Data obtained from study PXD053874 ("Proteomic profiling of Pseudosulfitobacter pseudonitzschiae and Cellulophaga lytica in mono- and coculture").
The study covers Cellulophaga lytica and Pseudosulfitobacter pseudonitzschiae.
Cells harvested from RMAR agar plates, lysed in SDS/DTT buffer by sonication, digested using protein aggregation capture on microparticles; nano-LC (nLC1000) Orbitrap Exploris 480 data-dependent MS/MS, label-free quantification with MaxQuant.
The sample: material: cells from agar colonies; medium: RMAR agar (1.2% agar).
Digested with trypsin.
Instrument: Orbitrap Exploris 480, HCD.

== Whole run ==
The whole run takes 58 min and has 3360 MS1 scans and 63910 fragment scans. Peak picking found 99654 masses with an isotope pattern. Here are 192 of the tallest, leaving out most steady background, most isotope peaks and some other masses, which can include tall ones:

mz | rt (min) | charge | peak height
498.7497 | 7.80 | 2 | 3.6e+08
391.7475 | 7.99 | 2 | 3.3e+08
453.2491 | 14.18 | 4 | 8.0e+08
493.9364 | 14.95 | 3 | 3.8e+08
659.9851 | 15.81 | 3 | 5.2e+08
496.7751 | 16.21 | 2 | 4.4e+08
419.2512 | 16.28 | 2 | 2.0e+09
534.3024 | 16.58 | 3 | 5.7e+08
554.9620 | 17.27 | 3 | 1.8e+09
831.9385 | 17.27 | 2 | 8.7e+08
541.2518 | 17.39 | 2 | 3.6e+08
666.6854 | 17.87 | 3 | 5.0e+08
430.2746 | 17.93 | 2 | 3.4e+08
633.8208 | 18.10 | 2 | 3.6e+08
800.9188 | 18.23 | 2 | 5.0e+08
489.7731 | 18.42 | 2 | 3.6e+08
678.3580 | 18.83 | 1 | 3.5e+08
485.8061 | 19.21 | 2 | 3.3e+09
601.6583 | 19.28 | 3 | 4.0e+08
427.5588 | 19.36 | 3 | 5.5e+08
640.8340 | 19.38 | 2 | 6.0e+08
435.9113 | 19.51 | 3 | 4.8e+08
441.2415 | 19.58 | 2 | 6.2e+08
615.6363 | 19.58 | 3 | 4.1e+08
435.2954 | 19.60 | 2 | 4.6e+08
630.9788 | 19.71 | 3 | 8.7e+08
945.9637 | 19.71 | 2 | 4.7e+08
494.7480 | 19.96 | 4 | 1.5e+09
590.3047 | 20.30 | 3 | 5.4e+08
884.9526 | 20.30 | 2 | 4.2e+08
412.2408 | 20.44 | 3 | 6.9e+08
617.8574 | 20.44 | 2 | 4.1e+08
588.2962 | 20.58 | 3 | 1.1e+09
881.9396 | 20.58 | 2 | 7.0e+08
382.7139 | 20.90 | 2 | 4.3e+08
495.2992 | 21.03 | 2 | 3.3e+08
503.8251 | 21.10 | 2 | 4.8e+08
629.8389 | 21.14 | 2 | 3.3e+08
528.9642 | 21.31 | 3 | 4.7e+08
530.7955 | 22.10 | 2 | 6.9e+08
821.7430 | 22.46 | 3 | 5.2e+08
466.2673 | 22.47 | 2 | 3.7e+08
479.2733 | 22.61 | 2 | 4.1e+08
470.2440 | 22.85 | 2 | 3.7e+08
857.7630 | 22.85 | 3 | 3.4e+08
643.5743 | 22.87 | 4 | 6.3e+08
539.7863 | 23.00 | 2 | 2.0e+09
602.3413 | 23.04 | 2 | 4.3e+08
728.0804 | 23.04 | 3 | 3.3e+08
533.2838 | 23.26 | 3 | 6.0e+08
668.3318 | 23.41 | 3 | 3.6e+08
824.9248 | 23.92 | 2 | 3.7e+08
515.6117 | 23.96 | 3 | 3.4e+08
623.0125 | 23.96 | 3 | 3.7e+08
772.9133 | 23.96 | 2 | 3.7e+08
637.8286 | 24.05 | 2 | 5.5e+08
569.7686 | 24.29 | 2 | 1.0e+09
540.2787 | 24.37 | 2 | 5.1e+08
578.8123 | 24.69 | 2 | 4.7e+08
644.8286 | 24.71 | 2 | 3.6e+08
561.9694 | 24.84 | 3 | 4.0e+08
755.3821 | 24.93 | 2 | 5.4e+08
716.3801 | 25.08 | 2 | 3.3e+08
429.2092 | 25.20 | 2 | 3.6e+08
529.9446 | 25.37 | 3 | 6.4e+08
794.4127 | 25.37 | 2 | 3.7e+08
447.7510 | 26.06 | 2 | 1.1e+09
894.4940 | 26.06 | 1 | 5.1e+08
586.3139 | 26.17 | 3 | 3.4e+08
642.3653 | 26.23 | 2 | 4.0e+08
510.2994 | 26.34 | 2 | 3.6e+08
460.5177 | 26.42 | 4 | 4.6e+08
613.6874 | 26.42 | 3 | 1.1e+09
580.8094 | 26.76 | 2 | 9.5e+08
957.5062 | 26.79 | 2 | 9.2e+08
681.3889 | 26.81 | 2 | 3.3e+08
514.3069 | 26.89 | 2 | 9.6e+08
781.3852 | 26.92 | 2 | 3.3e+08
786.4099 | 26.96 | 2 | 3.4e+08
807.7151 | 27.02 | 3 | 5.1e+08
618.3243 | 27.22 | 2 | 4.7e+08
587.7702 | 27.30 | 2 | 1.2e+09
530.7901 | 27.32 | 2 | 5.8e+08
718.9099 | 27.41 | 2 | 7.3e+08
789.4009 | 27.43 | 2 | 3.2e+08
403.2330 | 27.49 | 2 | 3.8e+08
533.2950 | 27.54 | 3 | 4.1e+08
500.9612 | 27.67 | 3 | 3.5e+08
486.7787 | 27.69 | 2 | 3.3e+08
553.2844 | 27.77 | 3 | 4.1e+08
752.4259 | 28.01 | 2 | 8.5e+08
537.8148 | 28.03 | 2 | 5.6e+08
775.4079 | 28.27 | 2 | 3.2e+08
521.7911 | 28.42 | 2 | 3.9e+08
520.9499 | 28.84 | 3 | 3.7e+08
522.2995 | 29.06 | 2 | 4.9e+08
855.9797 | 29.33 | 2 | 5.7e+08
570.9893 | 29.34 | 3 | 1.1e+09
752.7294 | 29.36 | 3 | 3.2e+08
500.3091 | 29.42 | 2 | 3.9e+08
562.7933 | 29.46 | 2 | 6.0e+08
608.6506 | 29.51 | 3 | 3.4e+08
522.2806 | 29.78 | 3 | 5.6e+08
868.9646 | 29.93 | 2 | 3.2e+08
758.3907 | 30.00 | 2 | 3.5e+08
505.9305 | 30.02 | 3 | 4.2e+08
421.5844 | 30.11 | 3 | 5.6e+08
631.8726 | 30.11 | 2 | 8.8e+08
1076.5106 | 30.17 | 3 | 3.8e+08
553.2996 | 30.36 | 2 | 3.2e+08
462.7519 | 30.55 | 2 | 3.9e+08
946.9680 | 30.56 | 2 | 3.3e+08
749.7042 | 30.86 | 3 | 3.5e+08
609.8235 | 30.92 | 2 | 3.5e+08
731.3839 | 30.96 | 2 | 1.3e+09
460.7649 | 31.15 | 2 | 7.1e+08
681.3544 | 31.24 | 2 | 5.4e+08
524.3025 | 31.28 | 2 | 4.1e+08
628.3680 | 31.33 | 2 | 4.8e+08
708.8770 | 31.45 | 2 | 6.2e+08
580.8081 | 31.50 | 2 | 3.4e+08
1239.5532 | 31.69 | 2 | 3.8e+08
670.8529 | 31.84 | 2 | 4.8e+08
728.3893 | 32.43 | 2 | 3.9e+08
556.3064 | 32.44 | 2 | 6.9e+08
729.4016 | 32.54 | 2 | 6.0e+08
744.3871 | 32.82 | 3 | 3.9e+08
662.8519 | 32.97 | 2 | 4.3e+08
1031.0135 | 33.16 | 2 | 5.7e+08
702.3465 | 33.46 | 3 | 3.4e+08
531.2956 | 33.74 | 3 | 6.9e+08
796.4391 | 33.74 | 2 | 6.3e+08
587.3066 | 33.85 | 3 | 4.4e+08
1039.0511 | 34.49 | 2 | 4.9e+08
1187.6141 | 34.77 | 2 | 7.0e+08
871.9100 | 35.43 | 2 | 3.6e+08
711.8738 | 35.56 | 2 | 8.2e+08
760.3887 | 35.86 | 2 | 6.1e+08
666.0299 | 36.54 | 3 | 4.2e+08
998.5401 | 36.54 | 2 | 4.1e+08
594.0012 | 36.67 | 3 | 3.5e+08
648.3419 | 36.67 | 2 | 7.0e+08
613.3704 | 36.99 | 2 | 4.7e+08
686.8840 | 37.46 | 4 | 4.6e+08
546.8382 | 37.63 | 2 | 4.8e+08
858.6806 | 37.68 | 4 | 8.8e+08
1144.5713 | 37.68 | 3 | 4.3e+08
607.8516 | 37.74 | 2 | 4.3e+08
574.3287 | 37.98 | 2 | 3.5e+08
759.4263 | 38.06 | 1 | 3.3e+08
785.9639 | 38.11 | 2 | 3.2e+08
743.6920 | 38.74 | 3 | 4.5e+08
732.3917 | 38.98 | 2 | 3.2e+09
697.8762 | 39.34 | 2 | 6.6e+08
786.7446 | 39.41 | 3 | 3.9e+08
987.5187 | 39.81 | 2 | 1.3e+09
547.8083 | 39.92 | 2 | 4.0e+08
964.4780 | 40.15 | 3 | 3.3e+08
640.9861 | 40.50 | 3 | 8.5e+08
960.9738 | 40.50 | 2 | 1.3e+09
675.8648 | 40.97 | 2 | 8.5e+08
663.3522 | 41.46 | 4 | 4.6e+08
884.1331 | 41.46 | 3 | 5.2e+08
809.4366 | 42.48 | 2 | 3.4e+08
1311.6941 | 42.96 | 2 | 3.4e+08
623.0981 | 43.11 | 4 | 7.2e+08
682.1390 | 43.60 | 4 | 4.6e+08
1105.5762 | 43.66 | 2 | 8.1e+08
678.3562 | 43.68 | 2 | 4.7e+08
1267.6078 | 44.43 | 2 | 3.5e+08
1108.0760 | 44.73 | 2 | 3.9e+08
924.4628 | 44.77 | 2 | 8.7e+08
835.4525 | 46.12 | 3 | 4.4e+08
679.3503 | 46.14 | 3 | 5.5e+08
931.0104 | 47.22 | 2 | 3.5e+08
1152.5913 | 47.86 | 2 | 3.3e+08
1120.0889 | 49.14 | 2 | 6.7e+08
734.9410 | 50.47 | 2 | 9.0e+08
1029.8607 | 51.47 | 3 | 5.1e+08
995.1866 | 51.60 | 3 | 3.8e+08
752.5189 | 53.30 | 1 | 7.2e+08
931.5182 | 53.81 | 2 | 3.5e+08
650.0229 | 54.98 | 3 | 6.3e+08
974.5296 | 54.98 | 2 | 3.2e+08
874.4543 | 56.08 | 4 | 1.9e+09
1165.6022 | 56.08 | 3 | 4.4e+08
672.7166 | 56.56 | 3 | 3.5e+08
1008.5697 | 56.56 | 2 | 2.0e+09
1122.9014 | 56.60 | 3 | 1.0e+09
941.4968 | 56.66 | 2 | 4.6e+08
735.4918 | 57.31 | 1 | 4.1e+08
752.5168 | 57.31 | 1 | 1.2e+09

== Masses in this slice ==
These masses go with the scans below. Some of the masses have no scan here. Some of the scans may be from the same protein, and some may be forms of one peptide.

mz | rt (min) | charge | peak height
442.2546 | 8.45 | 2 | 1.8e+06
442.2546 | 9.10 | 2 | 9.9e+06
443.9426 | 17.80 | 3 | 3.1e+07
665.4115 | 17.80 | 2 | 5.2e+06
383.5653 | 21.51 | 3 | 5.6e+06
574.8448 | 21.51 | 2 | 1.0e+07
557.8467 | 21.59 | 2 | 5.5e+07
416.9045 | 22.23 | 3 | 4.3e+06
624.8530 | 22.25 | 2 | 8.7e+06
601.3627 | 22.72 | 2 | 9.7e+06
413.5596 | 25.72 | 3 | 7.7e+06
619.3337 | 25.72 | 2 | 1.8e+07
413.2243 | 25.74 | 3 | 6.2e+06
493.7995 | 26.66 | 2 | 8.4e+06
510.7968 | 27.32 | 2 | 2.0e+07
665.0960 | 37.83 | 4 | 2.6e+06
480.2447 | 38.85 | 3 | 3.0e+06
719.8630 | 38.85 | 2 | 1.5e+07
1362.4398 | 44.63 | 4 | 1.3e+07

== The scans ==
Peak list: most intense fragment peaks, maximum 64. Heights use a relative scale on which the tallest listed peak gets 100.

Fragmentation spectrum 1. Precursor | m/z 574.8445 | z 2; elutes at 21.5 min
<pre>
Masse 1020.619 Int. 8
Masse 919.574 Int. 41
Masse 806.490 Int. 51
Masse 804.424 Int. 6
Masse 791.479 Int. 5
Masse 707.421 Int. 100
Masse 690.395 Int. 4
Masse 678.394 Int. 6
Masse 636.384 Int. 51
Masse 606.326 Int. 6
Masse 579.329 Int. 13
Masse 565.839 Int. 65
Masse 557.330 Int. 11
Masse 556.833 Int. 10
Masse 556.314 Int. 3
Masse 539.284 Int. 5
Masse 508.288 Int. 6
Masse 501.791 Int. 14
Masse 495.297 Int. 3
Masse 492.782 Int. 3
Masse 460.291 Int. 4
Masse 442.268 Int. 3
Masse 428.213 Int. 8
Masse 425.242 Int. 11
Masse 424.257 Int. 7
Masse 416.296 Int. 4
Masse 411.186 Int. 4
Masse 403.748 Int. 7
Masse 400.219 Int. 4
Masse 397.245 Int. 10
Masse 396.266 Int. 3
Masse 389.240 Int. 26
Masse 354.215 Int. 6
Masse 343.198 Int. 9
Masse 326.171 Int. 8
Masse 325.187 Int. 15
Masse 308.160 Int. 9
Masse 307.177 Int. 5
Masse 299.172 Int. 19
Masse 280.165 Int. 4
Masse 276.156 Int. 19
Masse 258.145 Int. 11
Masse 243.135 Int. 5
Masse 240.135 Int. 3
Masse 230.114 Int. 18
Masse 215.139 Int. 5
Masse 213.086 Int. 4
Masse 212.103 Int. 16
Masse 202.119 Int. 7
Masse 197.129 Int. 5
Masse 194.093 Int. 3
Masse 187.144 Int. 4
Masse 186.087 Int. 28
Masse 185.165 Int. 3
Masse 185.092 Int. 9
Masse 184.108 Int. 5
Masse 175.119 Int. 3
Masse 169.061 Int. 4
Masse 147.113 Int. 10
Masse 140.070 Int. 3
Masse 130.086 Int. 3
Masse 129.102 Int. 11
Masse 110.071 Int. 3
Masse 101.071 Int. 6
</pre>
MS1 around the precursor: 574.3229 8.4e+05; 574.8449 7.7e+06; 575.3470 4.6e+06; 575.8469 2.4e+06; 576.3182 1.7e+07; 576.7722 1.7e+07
Best match: QTLVAGYLRK, 99%
Fragment annotation: y6+ 707.421, prec-H2O++ 565.839, y5+ 636.384, y7+ 806.490, y8+ 919.574, b2+ 230.114, b2-H2O+ 212.103, b3-H2O+ 325.187, b9++ 501.791, b4-NH3+ 425.242, y1-H2O+ 129.102, y1+ 147.113, b3+ 343.198, y9+ 1020.619, b3-NH3+ 326.171, a2+ 202.119, y7++ 403.748, b4-H2O+ 424.257, y6++ 354.215, a1+ 101.071, int TL-H2O 197.129, int TL 215.139, b2-NH3+ 213.086, y8++ 460.291, y6-NH3+ 690.395, int TL-CO 187.144, y3+ 416.296, b5-H2O+ 495.297, b4+ 442.268, y1-NH3+ 130.086, b9-H2O++ 492.782

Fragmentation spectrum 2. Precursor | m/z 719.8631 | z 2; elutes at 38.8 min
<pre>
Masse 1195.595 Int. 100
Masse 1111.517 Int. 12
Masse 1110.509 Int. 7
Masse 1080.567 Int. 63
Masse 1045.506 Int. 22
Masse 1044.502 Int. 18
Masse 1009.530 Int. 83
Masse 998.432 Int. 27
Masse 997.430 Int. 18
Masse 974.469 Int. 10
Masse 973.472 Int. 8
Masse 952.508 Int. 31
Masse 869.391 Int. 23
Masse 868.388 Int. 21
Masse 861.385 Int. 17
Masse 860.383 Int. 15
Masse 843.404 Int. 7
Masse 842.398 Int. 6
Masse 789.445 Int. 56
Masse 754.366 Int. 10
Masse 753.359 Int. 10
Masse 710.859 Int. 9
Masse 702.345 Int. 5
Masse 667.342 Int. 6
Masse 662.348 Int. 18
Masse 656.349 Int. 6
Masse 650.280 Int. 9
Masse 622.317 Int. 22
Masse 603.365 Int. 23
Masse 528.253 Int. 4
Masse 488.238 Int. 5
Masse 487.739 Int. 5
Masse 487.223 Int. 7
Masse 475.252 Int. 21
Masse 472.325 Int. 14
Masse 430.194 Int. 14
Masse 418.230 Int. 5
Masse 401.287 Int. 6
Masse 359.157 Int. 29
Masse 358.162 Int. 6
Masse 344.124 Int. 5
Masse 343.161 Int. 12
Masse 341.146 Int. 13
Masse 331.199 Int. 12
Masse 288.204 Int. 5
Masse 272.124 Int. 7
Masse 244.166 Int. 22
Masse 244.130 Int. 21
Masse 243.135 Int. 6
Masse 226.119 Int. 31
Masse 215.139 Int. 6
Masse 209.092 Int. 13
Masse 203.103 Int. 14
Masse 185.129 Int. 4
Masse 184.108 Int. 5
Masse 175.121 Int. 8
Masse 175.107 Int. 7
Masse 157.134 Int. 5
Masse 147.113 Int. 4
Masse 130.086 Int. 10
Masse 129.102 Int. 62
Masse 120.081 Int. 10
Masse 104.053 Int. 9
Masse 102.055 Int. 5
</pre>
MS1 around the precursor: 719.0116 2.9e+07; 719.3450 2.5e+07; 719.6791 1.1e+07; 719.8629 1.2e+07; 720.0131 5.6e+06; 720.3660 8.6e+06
Best match: DKDAGYWMALIR, 99%
Fragment annotation: y10+ 1195.595, y8+ 1009.530, y9+ 1080.567, y6+ 789.445, y7+ 952.508, b2-H2O+ 226.119, b3+ 359.157, y5+ 603.365, b2+ 244.130, y11++ 662.348, y4+ 472.325, b4+ 430.194, b3-H2O+ 341.146, imm M 104.053, b6+ 650.280, prec-H2O++ 710.859, y1+ 175.121, y3+ 401.287, int AL-CO 157.134, y2+ 288.204, int AL 185.129
Likely co-fragmented peptide: TTGEKPMDLALEDMFGSSPK (3+, m/z 718.68): y1+ 147.113, b2+ 203.103, y2+ 244.166, y3+ 331.199, y4+ 418.230, y5+ 475.252, y6+ 622.317, y7+ 753.359, b8+ 860.383, y8+ 868.388, b9+ 973.472, y9+ 997.430, b10+ 1044.502, y10+ 1110.509

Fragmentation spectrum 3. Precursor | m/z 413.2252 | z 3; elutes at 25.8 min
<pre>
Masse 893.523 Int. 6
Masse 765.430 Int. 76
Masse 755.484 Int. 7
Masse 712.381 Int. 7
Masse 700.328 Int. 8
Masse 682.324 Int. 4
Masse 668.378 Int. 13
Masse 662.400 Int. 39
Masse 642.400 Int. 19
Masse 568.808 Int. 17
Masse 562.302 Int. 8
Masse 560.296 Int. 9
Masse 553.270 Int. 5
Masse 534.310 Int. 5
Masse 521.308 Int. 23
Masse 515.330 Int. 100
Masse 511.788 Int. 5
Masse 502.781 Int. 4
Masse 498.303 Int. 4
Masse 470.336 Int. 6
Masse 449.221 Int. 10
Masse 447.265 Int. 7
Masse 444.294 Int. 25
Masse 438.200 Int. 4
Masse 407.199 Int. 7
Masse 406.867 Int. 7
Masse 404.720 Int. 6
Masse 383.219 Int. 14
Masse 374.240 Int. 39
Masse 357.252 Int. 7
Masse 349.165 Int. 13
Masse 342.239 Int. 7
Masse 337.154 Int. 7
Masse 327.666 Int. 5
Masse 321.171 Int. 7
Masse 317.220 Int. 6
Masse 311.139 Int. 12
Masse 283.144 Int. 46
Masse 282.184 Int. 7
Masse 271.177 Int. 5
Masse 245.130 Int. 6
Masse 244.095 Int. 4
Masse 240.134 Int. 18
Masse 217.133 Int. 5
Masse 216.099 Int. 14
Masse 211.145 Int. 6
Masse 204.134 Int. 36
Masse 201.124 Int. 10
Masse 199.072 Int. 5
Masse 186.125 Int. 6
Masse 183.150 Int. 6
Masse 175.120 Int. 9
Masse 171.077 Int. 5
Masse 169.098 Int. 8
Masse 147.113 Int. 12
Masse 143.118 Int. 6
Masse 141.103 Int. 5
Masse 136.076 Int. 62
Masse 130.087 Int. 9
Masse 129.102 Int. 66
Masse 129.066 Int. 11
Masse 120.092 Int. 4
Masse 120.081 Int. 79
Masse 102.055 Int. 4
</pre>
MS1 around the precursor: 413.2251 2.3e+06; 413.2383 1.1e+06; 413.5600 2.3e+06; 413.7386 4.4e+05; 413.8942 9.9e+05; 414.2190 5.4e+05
Best match: TNEKPFFGIGK, 99%
Fragment annotation: imm F 120.081, y7+ 765.430, y1-H2O+ 129.102, y4+ 374.240, y2+ 204.134, y5+ 521.308, y10++ 568.808, y7++ 383.219, b2+ 216.099, y6+ 668.378, y1+ 147.113, int PFFG 449.221, y1-NH3+ 130.087, y10-NH3++ 560.296, int PFFGI 562.302, b6-NH3+ 700.328, y8++ 447.265, y3+ 317.220, y2-H2O+ 186.125, y8+ 893.523, b2-NH3+ 199.072, y9++ 511.788, imm E 102.055, y9-H2O++ 502.781

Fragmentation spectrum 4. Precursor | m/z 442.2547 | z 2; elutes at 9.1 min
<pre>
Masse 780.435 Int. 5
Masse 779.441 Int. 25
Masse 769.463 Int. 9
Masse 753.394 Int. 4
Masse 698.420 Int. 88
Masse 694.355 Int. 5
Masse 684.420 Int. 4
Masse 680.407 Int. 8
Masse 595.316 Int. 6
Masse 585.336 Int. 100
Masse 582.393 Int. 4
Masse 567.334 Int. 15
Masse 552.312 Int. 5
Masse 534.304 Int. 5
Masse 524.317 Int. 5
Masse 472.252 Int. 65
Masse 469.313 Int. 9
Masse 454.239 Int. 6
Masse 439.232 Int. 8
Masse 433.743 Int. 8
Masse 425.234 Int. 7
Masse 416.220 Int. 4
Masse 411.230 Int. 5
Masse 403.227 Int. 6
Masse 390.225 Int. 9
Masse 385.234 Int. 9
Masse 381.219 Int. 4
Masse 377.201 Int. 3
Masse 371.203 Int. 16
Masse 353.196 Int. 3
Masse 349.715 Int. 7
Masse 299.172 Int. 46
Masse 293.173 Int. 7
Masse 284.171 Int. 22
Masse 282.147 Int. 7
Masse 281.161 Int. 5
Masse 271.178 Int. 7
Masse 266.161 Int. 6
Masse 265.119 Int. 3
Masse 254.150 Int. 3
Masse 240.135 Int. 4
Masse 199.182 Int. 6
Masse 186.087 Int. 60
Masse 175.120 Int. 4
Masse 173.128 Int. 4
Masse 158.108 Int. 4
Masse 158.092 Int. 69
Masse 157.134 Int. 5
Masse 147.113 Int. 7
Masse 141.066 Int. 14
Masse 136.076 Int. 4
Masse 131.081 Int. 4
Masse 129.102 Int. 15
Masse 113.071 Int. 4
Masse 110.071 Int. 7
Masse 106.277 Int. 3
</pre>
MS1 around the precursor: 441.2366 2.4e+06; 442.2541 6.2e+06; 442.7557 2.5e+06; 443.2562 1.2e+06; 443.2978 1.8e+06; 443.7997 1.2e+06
Best match: NALITSHK, 99%
Fragment annotation: y5+ 585.336, y6+ 698.420, a2+ 158.092, y4+ 472.252, b2+ 186.087, b3+ 299.172, y2+ 284.171, y3+ 371.203, y1-H2O+ 129.102, y7++ 385.234, y7+ 769.463, prec-NH3++ 433.743, int ITSH 439.232, y6-H2O+ 680.407, y5++ 293.173, b3-NH3+ 282.147, y6++ 349.715, imm H 110.071, y1+ 147.113, a3+ 271.178, y4-H2O+ 454.239, y2-H2O+ 266.161, b3-H2O+ 281.161, y3-H2O+ 353.196

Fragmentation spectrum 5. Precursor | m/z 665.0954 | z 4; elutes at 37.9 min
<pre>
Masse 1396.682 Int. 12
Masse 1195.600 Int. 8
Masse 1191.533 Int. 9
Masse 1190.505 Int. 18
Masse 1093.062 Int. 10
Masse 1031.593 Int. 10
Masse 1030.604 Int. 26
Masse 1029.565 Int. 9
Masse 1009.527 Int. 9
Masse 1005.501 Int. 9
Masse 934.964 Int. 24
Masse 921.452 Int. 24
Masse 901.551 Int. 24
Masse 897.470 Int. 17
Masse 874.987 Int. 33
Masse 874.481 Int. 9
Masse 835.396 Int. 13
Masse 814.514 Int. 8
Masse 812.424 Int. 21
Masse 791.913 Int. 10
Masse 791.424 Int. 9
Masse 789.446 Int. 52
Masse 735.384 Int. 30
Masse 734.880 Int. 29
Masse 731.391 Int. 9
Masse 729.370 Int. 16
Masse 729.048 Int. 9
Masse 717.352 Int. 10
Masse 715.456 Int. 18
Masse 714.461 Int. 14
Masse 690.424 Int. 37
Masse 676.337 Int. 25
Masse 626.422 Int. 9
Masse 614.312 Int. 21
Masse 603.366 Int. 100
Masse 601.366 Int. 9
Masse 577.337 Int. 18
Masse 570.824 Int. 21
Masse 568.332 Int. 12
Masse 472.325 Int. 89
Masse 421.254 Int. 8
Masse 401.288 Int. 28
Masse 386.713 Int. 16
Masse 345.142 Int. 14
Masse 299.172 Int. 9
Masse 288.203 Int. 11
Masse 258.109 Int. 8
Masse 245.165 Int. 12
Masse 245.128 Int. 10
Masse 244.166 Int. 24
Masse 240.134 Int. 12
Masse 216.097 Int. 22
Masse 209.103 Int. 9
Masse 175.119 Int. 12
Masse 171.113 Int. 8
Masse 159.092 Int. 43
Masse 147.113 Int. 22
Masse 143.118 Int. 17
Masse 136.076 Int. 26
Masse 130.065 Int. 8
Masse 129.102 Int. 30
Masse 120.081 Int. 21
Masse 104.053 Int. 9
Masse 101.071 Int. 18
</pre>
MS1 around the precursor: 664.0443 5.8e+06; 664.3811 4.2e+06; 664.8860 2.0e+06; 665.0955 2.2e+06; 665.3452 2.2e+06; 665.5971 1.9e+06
Against scan 2, this peptide measures about 1218.64 Da heavier. Recurring here: that scan's y1+, y2+, y3+, y4+, y5+, y6+, y8+ and y10+.
Best match: TNEKPFFGIGKDKDAGYWMALIR, 99%
Fragment annotation: y5+ 603.366, y4+ 472.325, y6+ 789.446, imm W 159.092, y3+ 401.288, imm Y 136.076, b17++ 934.964, b8+ 921.452, b2+ 216.097, imm F 120.081, y14++ 812.424, y16++ 897.470, int GI-CO 143.118, y6-NH3++ 386.713, b3+ 345.142, y1+ 175.119, y2+ 288.203, y19++ 1093.062, int PF 245.128, b6+ 717.352, y19+++ 729.048, imm M 104.053, y8+ 1009.527, y10+ 1195.600, int GI 171.113

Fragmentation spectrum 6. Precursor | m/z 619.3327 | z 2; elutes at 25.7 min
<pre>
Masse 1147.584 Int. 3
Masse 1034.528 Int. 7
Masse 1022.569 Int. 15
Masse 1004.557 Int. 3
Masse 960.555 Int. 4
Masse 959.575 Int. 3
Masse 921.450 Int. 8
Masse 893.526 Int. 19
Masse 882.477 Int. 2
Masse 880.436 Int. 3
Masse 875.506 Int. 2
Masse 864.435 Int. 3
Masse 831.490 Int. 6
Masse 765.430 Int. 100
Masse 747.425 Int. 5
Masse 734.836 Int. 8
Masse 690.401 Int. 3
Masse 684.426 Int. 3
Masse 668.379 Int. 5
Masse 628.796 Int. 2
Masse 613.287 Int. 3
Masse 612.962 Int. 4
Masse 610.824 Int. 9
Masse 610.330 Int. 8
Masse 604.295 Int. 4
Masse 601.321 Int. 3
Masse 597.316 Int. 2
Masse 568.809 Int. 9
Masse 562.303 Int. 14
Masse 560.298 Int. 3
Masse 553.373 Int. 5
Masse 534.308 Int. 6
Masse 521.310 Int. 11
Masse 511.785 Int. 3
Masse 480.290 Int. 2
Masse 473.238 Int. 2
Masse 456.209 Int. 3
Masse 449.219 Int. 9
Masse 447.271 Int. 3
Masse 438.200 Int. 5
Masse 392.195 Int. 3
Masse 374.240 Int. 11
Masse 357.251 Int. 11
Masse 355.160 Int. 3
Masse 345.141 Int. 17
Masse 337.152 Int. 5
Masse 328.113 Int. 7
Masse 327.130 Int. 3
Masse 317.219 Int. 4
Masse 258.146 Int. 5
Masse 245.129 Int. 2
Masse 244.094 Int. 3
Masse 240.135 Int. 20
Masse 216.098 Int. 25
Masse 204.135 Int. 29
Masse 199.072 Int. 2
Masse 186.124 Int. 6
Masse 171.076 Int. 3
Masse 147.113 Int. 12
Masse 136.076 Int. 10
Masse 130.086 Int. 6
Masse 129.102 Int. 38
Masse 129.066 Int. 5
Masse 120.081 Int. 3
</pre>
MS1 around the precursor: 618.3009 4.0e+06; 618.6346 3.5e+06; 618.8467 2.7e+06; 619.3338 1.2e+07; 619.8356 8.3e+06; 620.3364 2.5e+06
The same neutral mass as scan 3, in a different charge state and at about the same time. Shared peaks include that scan's y4+, y5+, y6+, y7+, y8+, y8++, y9++ and y10++.
Best match: TNEKPFFGIGK, 99%
Fragment annotation: y7+ 765.430, y1-H2O+ 129.102, y2+ 204.135, b2+ 216.098, int EK-H2O 240.135, y8+ 893.526, b3+ 345.141, y9+ 1022.569, int PFFGI 562.303, y1+ 147.113, y4+ 374.240, y5+ 521.310, prec-NH3++ 610.824, y10++ 568.809, int PFFG 449.219, b8+ 921.450, prec-H2O++ 610.330, b9+ 1034.528, b3-NH3+ 328.113, y2-H2O+ 186.124, y1-NH3+ 130.086, y6+ 668.379, int EK 258.146, y3+ 317.219, int NE 244.094, y8++ 447.271, y9++ 511.785, b4-NH3+ 456.209, imm F 120.081, int PFF 392.195, b7+ 864.435, y10-NH3++ 560.298, b3-H2O+ 327.130, y9-H2O+ 1004.557, b2-NH3+ 199.072, int PF 245.129, b4+ 473.238
Likely co-fragmented peptide: YNKFMPVPIK (2+, m/z 618.85): y3+ 357.251, y5+ 553.373, b7+ 880.436, y8+ 959.575

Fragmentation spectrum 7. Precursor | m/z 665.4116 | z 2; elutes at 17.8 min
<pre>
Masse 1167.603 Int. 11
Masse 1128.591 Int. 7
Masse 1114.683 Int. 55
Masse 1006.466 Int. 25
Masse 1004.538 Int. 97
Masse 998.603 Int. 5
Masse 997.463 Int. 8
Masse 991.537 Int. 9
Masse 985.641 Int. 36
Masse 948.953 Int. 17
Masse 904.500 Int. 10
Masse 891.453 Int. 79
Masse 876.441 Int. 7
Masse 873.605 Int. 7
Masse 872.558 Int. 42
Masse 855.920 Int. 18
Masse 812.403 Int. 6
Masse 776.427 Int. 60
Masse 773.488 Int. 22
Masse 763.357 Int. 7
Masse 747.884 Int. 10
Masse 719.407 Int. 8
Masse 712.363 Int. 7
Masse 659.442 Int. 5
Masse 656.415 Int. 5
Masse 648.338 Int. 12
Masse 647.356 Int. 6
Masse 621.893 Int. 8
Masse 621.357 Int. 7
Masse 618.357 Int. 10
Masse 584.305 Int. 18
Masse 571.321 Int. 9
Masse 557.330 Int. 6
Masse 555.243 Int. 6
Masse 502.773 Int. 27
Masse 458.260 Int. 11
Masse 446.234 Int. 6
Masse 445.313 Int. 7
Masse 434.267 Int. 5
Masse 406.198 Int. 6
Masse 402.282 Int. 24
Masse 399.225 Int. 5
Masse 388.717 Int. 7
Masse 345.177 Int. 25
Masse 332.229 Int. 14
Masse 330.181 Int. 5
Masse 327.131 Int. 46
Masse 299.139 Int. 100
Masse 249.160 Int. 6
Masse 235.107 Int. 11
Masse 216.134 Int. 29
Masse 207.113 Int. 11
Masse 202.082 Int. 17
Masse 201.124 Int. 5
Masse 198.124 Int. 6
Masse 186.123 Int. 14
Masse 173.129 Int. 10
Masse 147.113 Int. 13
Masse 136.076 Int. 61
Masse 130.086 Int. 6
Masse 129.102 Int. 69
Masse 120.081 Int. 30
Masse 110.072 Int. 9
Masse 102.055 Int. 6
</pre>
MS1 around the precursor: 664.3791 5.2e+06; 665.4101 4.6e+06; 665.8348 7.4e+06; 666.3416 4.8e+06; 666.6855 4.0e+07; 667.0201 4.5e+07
Best match: SKEIVNTLIGKK, 99%
Fragment annotation: y1-H2O+ 129.102, y10+ 1114.683, y8+ 872.558, y9+ 985.641, b2+ 216.134, b3+ 345.177, y7+ 773.488, y3+ 332.229, y1+ 147.113, b4+ 458.260, y11++ 621.893, y4+ 445.313, b5+ 557.330, b2-H2O+ 198.124, y1-NH3+ 130.086, imm E 102.055, y6+ 659.442
Likely co-fragmented peptide: YYLDGTTDVRK (2+, m/z 665.84): b2+ 327.131, y3+ 402.282, b4+ 555.243, y5+ 618.357, y6+ 719.407, y7+ 776.427, y8+ 891.453, y9+ 1004.538, y10+ 1167.603

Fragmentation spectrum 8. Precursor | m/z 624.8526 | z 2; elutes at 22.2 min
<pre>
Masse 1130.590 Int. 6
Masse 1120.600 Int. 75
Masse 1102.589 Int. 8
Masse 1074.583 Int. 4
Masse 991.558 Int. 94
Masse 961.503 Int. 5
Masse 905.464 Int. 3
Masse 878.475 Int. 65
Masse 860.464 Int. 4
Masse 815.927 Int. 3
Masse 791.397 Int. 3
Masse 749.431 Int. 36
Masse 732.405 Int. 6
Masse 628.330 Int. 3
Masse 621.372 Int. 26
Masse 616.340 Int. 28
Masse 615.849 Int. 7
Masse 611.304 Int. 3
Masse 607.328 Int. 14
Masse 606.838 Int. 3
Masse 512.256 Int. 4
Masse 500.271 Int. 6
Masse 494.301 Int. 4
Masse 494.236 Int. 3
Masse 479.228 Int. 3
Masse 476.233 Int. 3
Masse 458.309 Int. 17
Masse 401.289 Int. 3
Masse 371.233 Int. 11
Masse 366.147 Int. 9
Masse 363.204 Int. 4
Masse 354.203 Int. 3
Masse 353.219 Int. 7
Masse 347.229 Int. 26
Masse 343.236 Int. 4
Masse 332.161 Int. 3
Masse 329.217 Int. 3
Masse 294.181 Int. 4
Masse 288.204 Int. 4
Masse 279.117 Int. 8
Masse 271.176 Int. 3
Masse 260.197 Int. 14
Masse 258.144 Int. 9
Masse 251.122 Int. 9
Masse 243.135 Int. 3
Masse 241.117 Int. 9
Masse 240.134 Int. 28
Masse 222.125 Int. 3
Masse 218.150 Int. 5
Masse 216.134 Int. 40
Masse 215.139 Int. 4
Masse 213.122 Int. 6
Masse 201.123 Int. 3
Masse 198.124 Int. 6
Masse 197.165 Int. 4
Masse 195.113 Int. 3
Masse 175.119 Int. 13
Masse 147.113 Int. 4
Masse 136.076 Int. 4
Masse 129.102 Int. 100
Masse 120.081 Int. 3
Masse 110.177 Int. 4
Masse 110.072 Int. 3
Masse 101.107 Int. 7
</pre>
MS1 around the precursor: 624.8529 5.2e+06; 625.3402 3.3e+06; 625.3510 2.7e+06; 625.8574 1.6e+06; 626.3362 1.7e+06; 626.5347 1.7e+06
Best match: KEIEQYGILR, 99%
Fragment annotation: y8+ 991.558, y9+ 1120.600, y7+ 878.475, y6+ 749.431, prec-NH3++ 616.340, b2-H2O+ 240.134, y5+ 621.372, y4+ 458.309, y1+ 175.119, b3+ 371.233, b2+ 258.144, b2-NH3+ 241.117, y9-H2O+ 1102.589, b3-H2O+ 353.219, prec-H2O++ 615.849, a1+ 101.107, b4+ 500.271, y6-NH3+ 732.405, b8+ 961.503, imm Y 136.076, y2+ 288.204, int EI-CO 215.139, b9+ 1074.583, a3+ 343.236, y7-H2O+ 860.464, y2-NH3+ 271.176, y3+ 401.289, b5+ 628.330, int EI 243.135, b3-NH3+ 354.203, b5-NH3+ 611.304, b6+ 791.397

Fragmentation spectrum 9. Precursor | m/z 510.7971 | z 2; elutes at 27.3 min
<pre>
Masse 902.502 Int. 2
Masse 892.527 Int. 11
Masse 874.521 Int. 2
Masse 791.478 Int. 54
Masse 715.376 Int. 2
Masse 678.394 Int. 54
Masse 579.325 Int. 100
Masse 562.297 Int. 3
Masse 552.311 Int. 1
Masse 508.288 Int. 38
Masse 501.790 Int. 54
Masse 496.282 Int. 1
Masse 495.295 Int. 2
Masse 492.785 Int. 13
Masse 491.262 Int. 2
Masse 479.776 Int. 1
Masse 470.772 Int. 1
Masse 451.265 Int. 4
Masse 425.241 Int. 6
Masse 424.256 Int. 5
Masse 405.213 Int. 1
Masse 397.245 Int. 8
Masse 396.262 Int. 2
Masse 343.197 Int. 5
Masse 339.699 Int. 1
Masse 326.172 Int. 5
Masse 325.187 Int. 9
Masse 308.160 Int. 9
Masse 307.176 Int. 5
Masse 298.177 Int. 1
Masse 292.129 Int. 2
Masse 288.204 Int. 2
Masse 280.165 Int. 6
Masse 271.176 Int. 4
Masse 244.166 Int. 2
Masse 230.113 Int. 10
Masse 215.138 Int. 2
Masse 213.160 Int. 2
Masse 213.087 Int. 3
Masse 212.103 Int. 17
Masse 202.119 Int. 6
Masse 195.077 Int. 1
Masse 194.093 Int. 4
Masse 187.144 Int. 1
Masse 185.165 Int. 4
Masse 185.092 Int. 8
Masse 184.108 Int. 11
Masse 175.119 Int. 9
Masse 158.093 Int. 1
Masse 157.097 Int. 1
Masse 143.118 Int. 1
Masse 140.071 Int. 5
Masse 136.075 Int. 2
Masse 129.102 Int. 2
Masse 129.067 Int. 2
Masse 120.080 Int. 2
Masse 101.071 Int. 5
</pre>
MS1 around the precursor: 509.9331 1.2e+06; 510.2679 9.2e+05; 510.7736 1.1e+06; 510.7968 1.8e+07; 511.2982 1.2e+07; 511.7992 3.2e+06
Against scan 1, this peptide measures about 128.09 Da lighter. The peaks in common include scan 1's b2+ and b3+. Shifted by that mass, divided by the ion's charge: scan 1's y3+ to 288.204 (y2+ here), y5+ to 508.288 (y4+ here), y6+ to 579.325 (y5+ here), y7+ to 678.394 (y6+ here), y7++ to 339.699 (y6++ here).
Best match: QTLVAGYLR, 99%
Fragment annotation: y5+ 579.325, prec-H2O++ 501.790, y6+ 678.394, y7+ 791.478, y4+ 508.288, b2-H2O+ 212.103, y8+ 892.527, b2+ 230.113, b3-H2O+ 325.187, y1+ 175.119, b4-NH3+ 425.241, a2+ 202.119, b3-NH3+ 326.172, b3+ 343.197, b4-H2O+ 424.256, a1+ 101.071, int LV-CO 185.165, y2-NH3+ 271.176, y3+ 451.265, y5-NH3+ 562.297, b2-NH3+ 213.087, y2+ 288.204, imm Y 136.075, b5-H2O+ 495.295, int AGY 292.129, b7-H2O+ 715.376, y8-H2O+ 874.521, y4-NH3+ 491.262, int AG 129.067, int LV 213.160, int TL 215.138, int TL-CO 187.144, int AGYL 405.213, b5-NH3+ 496.282, b6-H2O+ 552.311, y1-NH3+ 158.093, y6++ 339.699

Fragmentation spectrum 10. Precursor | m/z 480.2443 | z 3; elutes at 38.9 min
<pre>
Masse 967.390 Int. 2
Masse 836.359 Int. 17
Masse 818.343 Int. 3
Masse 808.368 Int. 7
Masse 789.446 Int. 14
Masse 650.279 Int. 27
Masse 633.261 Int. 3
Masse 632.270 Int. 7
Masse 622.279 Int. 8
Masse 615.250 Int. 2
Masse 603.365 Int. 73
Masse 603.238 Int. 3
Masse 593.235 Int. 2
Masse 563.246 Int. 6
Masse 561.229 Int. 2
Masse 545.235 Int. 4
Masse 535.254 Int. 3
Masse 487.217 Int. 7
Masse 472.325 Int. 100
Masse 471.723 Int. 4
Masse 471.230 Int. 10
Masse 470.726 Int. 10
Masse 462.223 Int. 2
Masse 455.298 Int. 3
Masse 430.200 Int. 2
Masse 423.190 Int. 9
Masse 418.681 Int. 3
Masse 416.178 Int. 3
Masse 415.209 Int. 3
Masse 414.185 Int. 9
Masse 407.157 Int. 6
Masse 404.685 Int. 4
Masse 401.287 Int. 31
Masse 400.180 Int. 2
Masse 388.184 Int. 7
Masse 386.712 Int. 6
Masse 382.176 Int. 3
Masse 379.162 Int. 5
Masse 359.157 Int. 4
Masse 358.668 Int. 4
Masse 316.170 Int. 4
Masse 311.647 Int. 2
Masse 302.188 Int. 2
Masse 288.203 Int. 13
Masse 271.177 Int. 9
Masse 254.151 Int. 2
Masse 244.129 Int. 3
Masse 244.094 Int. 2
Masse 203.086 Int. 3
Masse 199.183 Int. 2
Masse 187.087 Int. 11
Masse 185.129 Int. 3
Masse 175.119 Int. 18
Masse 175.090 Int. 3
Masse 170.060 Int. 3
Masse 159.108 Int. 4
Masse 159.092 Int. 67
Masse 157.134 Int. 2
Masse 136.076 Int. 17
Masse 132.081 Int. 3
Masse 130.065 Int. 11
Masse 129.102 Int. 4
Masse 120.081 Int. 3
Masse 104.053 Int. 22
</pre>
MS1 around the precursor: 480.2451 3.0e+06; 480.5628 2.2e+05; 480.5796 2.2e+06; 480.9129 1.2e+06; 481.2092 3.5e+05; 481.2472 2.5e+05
Same neutral mass as scan 2, in a different charge state and at about the same time. Shared peaks include that scan's b3+, b6+, y1+, y2+, y3+, y4+, y5+ and y6+.
Best match: DKDAGYWMALIR, 99%
Fragment annotation: y4+ 472.325, y5+ 603.365, imm W 159.092, y3+ 401.287, b6+ 650.279, imm M 104.053, y1+ 175.119, b7+ 836.359, imm Y 136.076, y6+ 789.446, y2+ 288.203, y2-NH3+ 271.177, a6+ 622.279, b5+ 487.217, a7+ 808.368, b6-H2O+ 632.270, int DAGY 407.157, y6-NH3++ 386.712, b3+ 359.157, int MAL 316.170, y4-NH3+ 455.298, b2+ 244.129, int MA-CO 175.090, b7++ 418.681, int MA 203.086, int AL 185.129, b7-H2O+ 818.343, y5++ 302.188, int AL-CO 157.134, b8+ 967.390, int DAG 244.094

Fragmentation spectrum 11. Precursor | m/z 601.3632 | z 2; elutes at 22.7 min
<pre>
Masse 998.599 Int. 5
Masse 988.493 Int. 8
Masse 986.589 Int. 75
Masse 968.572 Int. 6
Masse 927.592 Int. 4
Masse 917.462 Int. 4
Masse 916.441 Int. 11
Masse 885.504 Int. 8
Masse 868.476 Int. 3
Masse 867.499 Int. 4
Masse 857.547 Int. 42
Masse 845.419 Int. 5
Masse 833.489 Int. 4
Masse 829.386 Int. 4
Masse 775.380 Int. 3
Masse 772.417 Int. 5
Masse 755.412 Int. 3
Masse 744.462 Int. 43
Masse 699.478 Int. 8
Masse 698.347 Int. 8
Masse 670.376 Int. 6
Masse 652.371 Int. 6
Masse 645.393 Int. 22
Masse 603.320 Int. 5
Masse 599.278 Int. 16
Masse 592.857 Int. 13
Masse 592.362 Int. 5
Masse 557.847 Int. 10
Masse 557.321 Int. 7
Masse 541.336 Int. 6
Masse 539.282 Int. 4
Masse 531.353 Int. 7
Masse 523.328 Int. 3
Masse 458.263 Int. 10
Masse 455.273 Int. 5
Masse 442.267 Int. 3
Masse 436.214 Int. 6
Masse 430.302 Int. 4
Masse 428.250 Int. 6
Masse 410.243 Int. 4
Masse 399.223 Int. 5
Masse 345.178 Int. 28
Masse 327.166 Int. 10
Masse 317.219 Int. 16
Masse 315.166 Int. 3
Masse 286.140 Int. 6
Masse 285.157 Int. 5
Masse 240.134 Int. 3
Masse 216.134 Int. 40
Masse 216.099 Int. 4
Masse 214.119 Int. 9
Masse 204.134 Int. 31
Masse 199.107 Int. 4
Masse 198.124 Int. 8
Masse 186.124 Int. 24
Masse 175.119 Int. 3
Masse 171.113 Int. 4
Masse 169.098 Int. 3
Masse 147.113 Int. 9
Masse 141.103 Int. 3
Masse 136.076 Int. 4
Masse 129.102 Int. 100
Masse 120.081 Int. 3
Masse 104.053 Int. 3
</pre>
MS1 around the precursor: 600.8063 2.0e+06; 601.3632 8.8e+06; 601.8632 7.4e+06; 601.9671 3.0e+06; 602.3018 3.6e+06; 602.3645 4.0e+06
Compared with scan 7, the neutral mass is about 128.10 Da lighter. Shared peaks include that scan's b2+, b3+, b4+ and y1+. Shifted by that mass: scan 7's y3+ to 204.134 (y2+ here), y4+ to 317.219 (y3+ here), y6+ to 531.353 (y5+ here), y7+ to 645.393 (y6+ here), y8+ to 744.462 (y7+ here).
Best match: SKEIVNTLIGK, 99%
Fragment annotation: y1-H2O+ 129.102, y9+ 986.589, y7+ 744.462, y8+ 857.547, b2+ 216.134, y2+ 204.134, b3+ 345.178, y2-H2O+ 186.124, y6+ 645.393, y3+ 317.219, b3-H2O+ 327.166, y10++ 557.847, b4+ 458.263, int VN 214.119, y1+ 147.113, b8+ 885.504, b2-H2O+ 198.124, y5+ 531.353, y9-H2O+ 968.572, int IVNT 428.250, prec-H2O++ 592.362, b9+ 998.599, b7+ 772.417, y4+ 430.302, b2-NH3+ 199.107, int NT 216.099, b8-H2O+ 867.499, int IG 171.113, b8-NH3+ 868.476, int VNT 315.166, int NTLI 442.267

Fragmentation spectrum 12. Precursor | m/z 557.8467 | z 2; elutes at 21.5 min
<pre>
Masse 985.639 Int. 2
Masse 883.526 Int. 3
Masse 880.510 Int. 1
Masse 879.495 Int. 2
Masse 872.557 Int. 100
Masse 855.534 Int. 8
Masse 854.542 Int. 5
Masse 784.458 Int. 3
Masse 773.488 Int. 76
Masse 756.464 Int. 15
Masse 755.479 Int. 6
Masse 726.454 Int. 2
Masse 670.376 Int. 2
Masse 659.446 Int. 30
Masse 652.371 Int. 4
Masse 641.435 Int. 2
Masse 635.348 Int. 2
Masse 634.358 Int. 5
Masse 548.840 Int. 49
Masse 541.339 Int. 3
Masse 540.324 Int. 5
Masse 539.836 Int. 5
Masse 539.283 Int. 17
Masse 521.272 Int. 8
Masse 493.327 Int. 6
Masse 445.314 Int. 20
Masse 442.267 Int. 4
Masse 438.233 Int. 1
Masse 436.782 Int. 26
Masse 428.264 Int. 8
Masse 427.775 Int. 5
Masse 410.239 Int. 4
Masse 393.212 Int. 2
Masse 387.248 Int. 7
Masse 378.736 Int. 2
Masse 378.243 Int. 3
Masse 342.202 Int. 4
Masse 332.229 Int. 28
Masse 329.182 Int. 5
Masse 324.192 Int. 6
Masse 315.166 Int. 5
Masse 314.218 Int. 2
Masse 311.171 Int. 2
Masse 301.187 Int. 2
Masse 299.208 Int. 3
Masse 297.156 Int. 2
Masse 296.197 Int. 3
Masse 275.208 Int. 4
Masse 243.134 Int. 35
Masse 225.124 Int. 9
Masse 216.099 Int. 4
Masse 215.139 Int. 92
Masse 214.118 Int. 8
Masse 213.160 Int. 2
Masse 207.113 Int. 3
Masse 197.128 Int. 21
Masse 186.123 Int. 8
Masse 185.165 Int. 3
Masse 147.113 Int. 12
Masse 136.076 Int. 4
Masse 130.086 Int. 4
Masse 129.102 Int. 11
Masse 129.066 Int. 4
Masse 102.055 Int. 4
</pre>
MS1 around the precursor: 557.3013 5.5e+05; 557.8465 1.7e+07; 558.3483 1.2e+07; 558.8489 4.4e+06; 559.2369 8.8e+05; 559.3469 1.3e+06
Compared with scan 7, the neutral mass is about 215.13 Da lighter. The peaks in common include scan 7's y1+, y3+, y4+, y6+, y7+, y8+ and y9+. Moved by the same mass: scan 7's b4+ to 243.134 (b2+ here), b5+ to 342.202 (b3+ here).
Best match: EIVNTLIGKK, 99%
Fragment annotation: y8+ 872.557, a2+ 215.139, y7+ 773.488, prec-H2O++ 548.840, b2+ 243.134, y6+ 659.446, y3+ 332.229, y8++ 436.782, y4+ 445.314, b5-H2O+ 539.283, y7-NH3+ 756.464, y1+ 147.113, y1-H2O+ 129.102, b2-H2O+ 225.124, y8-NH3++ 428.264, int VN 214.118, y8-NH3+ 855.534, int GK 186.123, y7++ 387.248, b3-H2O+ 324.192, y9++ 493.327, y7-H2O+ 755.479, y8-H2O++ 427.775, y8-H2O+ 854.542, int VNT 315.166, int NTL 329.182, int NT 216.099, y1-NH3+ 130.086, y2+ 275.208, int NTLI 442.267, b3+ 342.202, b6-H2O+ 652.371, a1+ 102.055, int IGK 299.208, int IV-CO 185.165, y7-H2O++ 378.243, y7-NH3++ 378.736, y3-H2O+ 314.218, int NTL-H2O 311.171, y9+ 985.639, y6-H2O+ 641.435, int VNT-H2O 297.156, int IV 213.160, b6+ 670.376, b4-H2O+ 438.233

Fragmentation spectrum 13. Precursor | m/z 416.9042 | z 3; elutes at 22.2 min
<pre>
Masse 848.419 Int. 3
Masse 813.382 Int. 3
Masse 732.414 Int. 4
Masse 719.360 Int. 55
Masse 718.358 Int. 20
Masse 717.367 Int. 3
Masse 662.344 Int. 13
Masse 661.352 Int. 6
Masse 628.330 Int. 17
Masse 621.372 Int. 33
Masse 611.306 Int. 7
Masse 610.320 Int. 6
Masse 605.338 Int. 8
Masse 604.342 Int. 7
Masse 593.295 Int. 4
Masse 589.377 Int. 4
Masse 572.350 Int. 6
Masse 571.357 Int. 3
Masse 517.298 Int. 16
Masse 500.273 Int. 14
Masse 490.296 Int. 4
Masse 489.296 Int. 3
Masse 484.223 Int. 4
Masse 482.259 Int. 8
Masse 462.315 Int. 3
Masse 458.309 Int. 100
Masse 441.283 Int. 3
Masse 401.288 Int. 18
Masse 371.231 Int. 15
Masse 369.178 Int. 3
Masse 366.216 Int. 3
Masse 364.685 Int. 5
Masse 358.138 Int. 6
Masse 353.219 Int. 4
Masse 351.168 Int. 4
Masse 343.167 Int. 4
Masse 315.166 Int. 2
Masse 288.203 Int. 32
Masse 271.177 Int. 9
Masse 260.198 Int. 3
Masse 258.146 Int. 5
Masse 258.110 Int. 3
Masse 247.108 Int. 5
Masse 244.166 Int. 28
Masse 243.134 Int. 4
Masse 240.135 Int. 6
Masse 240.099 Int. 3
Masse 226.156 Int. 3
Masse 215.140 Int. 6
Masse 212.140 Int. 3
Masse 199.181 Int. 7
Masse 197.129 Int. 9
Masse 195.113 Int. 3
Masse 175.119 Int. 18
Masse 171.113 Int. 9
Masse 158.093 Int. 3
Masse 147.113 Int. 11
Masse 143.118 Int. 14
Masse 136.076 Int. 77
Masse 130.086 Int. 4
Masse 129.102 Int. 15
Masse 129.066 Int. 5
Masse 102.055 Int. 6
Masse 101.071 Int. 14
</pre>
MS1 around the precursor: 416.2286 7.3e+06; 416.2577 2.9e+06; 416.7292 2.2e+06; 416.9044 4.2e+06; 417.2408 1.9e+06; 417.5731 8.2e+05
Same neutral mass as scan 8, in a different charge state and at about the same time. The peaks in common include scan 8's b3+, b4+, b5+, y1+, y2+, y3+, y4+ and y5+.
Best match: KEIEQYGILR, 99%
Fragment annotation: y4+ 458.309, imm Y 136.076, y5+ 621.372, y2+ 288.203, y1+ 175.119, y3+ 401.288, b5+ 628.330, b3+ 371.231, b4+ 500.273, int GI-CO 143.118, imm Q 101.071, y2-NH3+ 271.177, int GI 171.113, b4-H2O+ 482.259, b5-NH3+ 611.306, y5-NH3+ 604.342, int EI-CO 215.140, b2-H2O+ 240.135, imm E 102.055, b5-H2O+ 610.320, b2+ 258.146, b3-H2O+ 353.219, int EI 243.134, int EQ-H2O 240.099, y4-NH3+ 441.283, y1-NH3+ 158.093, b7+ 848.419, int EQ 258.110

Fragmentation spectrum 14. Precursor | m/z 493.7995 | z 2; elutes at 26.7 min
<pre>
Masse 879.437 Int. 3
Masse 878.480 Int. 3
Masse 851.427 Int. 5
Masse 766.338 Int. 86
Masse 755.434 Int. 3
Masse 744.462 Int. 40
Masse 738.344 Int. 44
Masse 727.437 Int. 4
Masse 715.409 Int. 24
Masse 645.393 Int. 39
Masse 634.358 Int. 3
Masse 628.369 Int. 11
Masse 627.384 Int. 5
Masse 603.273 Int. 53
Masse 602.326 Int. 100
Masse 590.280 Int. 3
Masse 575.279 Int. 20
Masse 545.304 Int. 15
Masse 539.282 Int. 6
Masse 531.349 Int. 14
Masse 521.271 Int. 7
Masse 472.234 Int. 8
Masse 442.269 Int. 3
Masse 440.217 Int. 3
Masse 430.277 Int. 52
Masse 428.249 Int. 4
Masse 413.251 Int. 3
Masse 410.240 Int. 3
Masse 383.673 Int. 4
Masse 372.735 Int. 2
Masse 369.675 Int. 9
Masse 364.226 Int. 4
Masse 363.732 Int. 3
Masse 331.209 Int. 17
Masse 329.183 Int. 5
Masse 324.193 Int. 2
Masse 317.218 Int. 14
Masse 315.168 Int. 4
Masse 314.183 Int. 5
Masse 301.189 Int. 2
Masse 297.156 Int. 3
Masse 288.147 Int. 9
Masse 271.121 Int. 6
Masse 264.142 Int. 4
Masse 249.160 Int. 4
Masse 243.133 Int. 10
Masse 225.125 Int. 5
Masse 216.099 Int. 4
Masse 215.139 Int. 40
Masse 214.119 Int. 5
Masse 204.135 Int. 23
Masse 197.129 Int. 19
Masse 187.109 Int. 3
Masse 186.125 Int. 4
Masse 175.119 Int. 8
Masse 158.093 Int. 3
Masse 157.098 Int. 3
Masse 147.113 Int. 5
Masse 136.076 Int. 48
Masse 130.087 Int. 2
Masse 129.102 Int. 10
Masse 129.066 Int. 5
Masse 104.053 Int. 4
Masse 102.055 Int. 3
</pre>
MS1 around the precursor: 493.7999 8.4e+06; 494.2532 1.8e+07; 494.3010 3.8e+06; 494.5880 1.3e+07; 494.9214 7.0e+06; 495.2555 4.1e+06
Against scan 12, this peptide measures about 128.09 Da lighter. The peaks in common include scan 12's b2+ and y1+. Moved by the same mass: scan 12's y3+ to 204.135 (y2+ here), y4+ to 317.218 (y3+ here), y6+ to 531.349 (y5+ here), y7+ to 645.393 (y6+ here), y8+ to 744.462 (y7+ here).
Best match: EIVNTLIGK, 99%
Fragment annotation: a2+ 215.139, y7+ 744.462, y6+ 645.393, y2+ 204.135, y5+ 531.349, y3+ 317.218, y6-NH3+ 628.369, b2+ 243.133, y1-H2O+ 129.102, b5-H2O+ 539.282, y1+ 147.113, b2-H2O+ 225.125, y6-H2O+ 627.384, int NTL 329.183, y7-NH3+ 727.437, int IVNT 428.249, int VNT 315.168, y2-H2O+ 186.125, int NTLI 442.269, y2-NH3+ 187.109, y7-H2O++ 363.732, a1+ 102.055, int VNT-H2O 297.156, y7++ 372.735, b3-H2O+ 324.193, y1-NH3+ 130.087
Likely co-fragmented peptide: MRPSMYIGDVGVR (3+, m/z 494.25): y1+ 175.119, b2+ 288.147, y3+ 331.209, y4+ 430.277, b4+ 472.234, y5+ 545.304, y6+ 602.326, b5+ 603.273, y7+ 715.409, b6+ 766.338

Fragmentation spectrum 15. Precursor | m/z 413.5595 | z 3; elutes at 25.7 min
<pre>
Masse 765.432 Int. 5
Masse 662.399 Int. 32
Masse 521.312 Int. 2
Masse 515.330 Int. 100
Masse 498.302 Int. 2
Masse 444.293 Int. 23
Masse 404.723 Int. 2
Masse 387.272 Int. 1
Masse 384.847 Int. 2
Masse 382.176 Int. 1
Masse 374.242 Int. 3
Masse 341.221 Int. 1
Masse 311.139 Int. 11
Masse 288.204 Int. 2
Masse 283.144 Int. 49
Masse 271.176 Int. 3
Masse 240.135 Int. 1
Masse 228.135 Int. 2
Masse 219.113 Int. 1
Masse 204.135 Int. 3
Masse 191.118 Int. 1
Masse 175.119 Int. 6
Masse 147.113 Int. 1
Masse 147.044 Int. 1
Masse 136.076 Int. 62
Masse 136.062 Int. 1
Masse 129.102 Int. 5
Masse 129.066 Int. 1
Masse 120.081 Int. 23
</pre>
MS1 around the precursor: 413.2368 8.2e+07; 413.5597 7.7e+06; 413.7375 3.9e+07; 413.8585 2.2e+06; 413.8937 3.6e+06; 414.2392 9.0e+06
Best match: TNEKPFFGIGK with an M+1 precursor, 90%
Fragment annotation: imm F 120.081, y7+ 765.432, y1-H2O+ 129.102, y2+ 204.135, y4+ 374.242, y5+ 521.312, y1+ 147.113

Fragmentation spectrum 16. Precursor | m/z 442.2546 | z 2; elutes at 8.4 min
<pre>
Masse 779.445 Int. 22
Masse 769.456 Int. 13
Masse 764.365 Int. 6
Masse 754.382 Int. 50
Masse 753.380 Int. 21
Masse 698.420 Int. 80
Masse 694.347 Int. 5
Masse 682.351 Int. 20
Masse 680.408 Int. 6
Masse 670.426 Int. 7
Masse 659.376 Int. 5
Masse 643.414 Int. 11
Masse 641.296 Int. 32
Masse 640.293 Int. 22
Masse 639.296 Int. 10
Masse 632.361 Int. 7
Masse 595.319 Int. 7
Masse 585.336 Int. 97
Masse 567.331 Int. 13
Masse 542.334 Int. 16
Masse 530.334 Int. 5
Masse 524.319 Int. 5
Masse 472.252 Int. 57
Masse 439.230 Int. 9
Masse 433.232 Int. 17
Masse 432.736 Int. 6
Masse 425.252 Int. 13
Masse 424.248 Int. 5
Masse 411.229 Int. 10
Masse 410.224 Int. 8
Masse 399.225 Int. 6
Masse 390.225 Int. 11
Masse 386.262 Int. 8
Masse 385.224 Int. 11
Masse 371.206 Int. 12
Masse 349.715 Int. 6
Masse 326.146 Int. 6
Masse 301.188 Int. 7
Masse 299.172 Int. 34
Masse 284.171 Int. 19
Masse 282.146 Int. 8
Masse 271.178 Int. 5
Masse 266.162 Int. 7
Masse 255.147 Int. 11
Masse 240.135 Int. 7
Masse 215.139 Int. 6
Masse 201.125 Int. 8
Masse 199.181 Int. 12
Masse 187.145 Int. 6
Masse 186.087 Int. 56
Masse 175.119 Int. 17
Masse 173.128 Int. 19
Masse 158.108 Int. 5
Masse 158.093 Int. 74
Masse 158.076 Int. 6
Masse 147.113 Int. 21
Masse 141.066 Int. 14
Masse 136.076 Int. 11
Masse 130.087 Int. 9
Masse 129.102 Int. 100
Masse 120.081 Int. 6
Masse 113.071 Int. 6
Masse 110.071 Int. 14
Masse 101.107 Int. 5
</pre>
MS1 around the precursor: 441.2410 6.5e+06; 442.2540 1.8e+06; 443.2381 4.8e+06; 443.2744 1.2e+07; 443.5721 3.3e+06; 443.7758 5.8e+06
The same precursor as scan 4. The peaks in common include scan 4's y1+, y2+, y3+, y4+, y5+, y6+, y6++ and y7+.
Best match: NALITSHK, 99%
Fragment annotation: y1-H2O+ 129.102, y5+ 585.336, y6+ 698.420, a2+ 158.093, y4+ 472.252, b2+ 186.087, b3+ 299.172, y1+ 147.113, y2+ 284.171, imm H 110.071, y7+ 769.456, y5-H2O+ 567.331, y3+ 371.206, int ITSH 439.230, y1-NH3+ 130.087, b3-NH3+ 282.146, y2-H2O+ 266.162, y6++ 349.715, int IT-CO 187.145, int TSH 326.146, y6-H2O+ 680.408, int IT 215.139, imm K 101.107, a3+ 271.178

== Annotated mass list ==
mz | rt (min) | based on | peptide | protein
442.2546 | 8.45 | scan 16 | NALITSHK | DNA helicase RecQ (F0RFC3)
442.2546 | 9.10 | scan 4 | NALITSHK | DNA helicase RecQ (F0RFC3)
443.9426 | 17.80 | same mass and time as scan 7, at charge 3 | SKEIVNTLIGKK | DNA helicase RecQ (F0RFC3)
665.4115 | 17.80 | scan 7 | SKEIVNTLIGKK | DNA helicase RecQ (F0RFC3)
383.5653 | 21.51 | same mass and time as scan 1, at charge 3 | QTLVAGYLRK | DNA helicase RecQ (F0RFC3)
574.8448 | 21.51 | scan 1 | QTLVAGYLRK | DNA helicase RecQ (F0RFC3)
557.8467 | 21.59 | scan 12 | EIVNTLIGKK | DNA helicase RecQ (F0RFC3)
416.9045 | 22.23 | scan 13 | KEIEQYGILR | DNA helicase RecQ (F0RFC3)
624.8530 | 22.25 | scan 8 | KEIEQYGILR | DNA helicase RecQ (F0RFC3)
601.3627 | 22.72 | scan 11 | SKEIVNTLIGK | DNA helicase RecQ (F0RFC3)
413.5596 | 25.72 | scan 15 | TNEKPFFGIGK with an M+1 precursor | DNA helicase RecQ (F0RFC3)
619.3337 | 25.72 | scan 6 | TNEKPFFGIGK | DNA helicase RecQ (F0RFC3)
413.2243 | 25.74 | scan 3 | TNEKPFFGIGK | DNA helicase RecQ (F0RFC3)
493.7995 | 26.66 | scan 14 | EIVNTLIGK | DNA helicase RecQ (F0RFC3)
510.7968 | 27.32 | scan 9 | QTLVAGYLR | DNA helicase RecQ (F0RFC3)
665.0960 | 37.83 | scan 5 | TNEKPFFGIGKDKDAGYWMALIR | DNA helicase RecQ (F0RFC3)
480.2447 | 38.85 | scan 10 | DKDAGYWMALIR | DNA helicase RecQ (F0RFC3)
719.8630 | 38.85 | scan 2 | DKDAGYWMALIR | DNA helicase RecQ (F0RFC3)
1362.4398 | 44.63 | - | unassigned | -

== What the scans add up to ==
- Scans 1, 2, 3, 4, 5, 6, 7, 8, 9, 10, 11, 12, 13, 14, 15 and 16: 11 peptides of DNA helicase RecQ (Celly_0030, F0RFC3). These scans cover residues 435-496 of its 733 residues.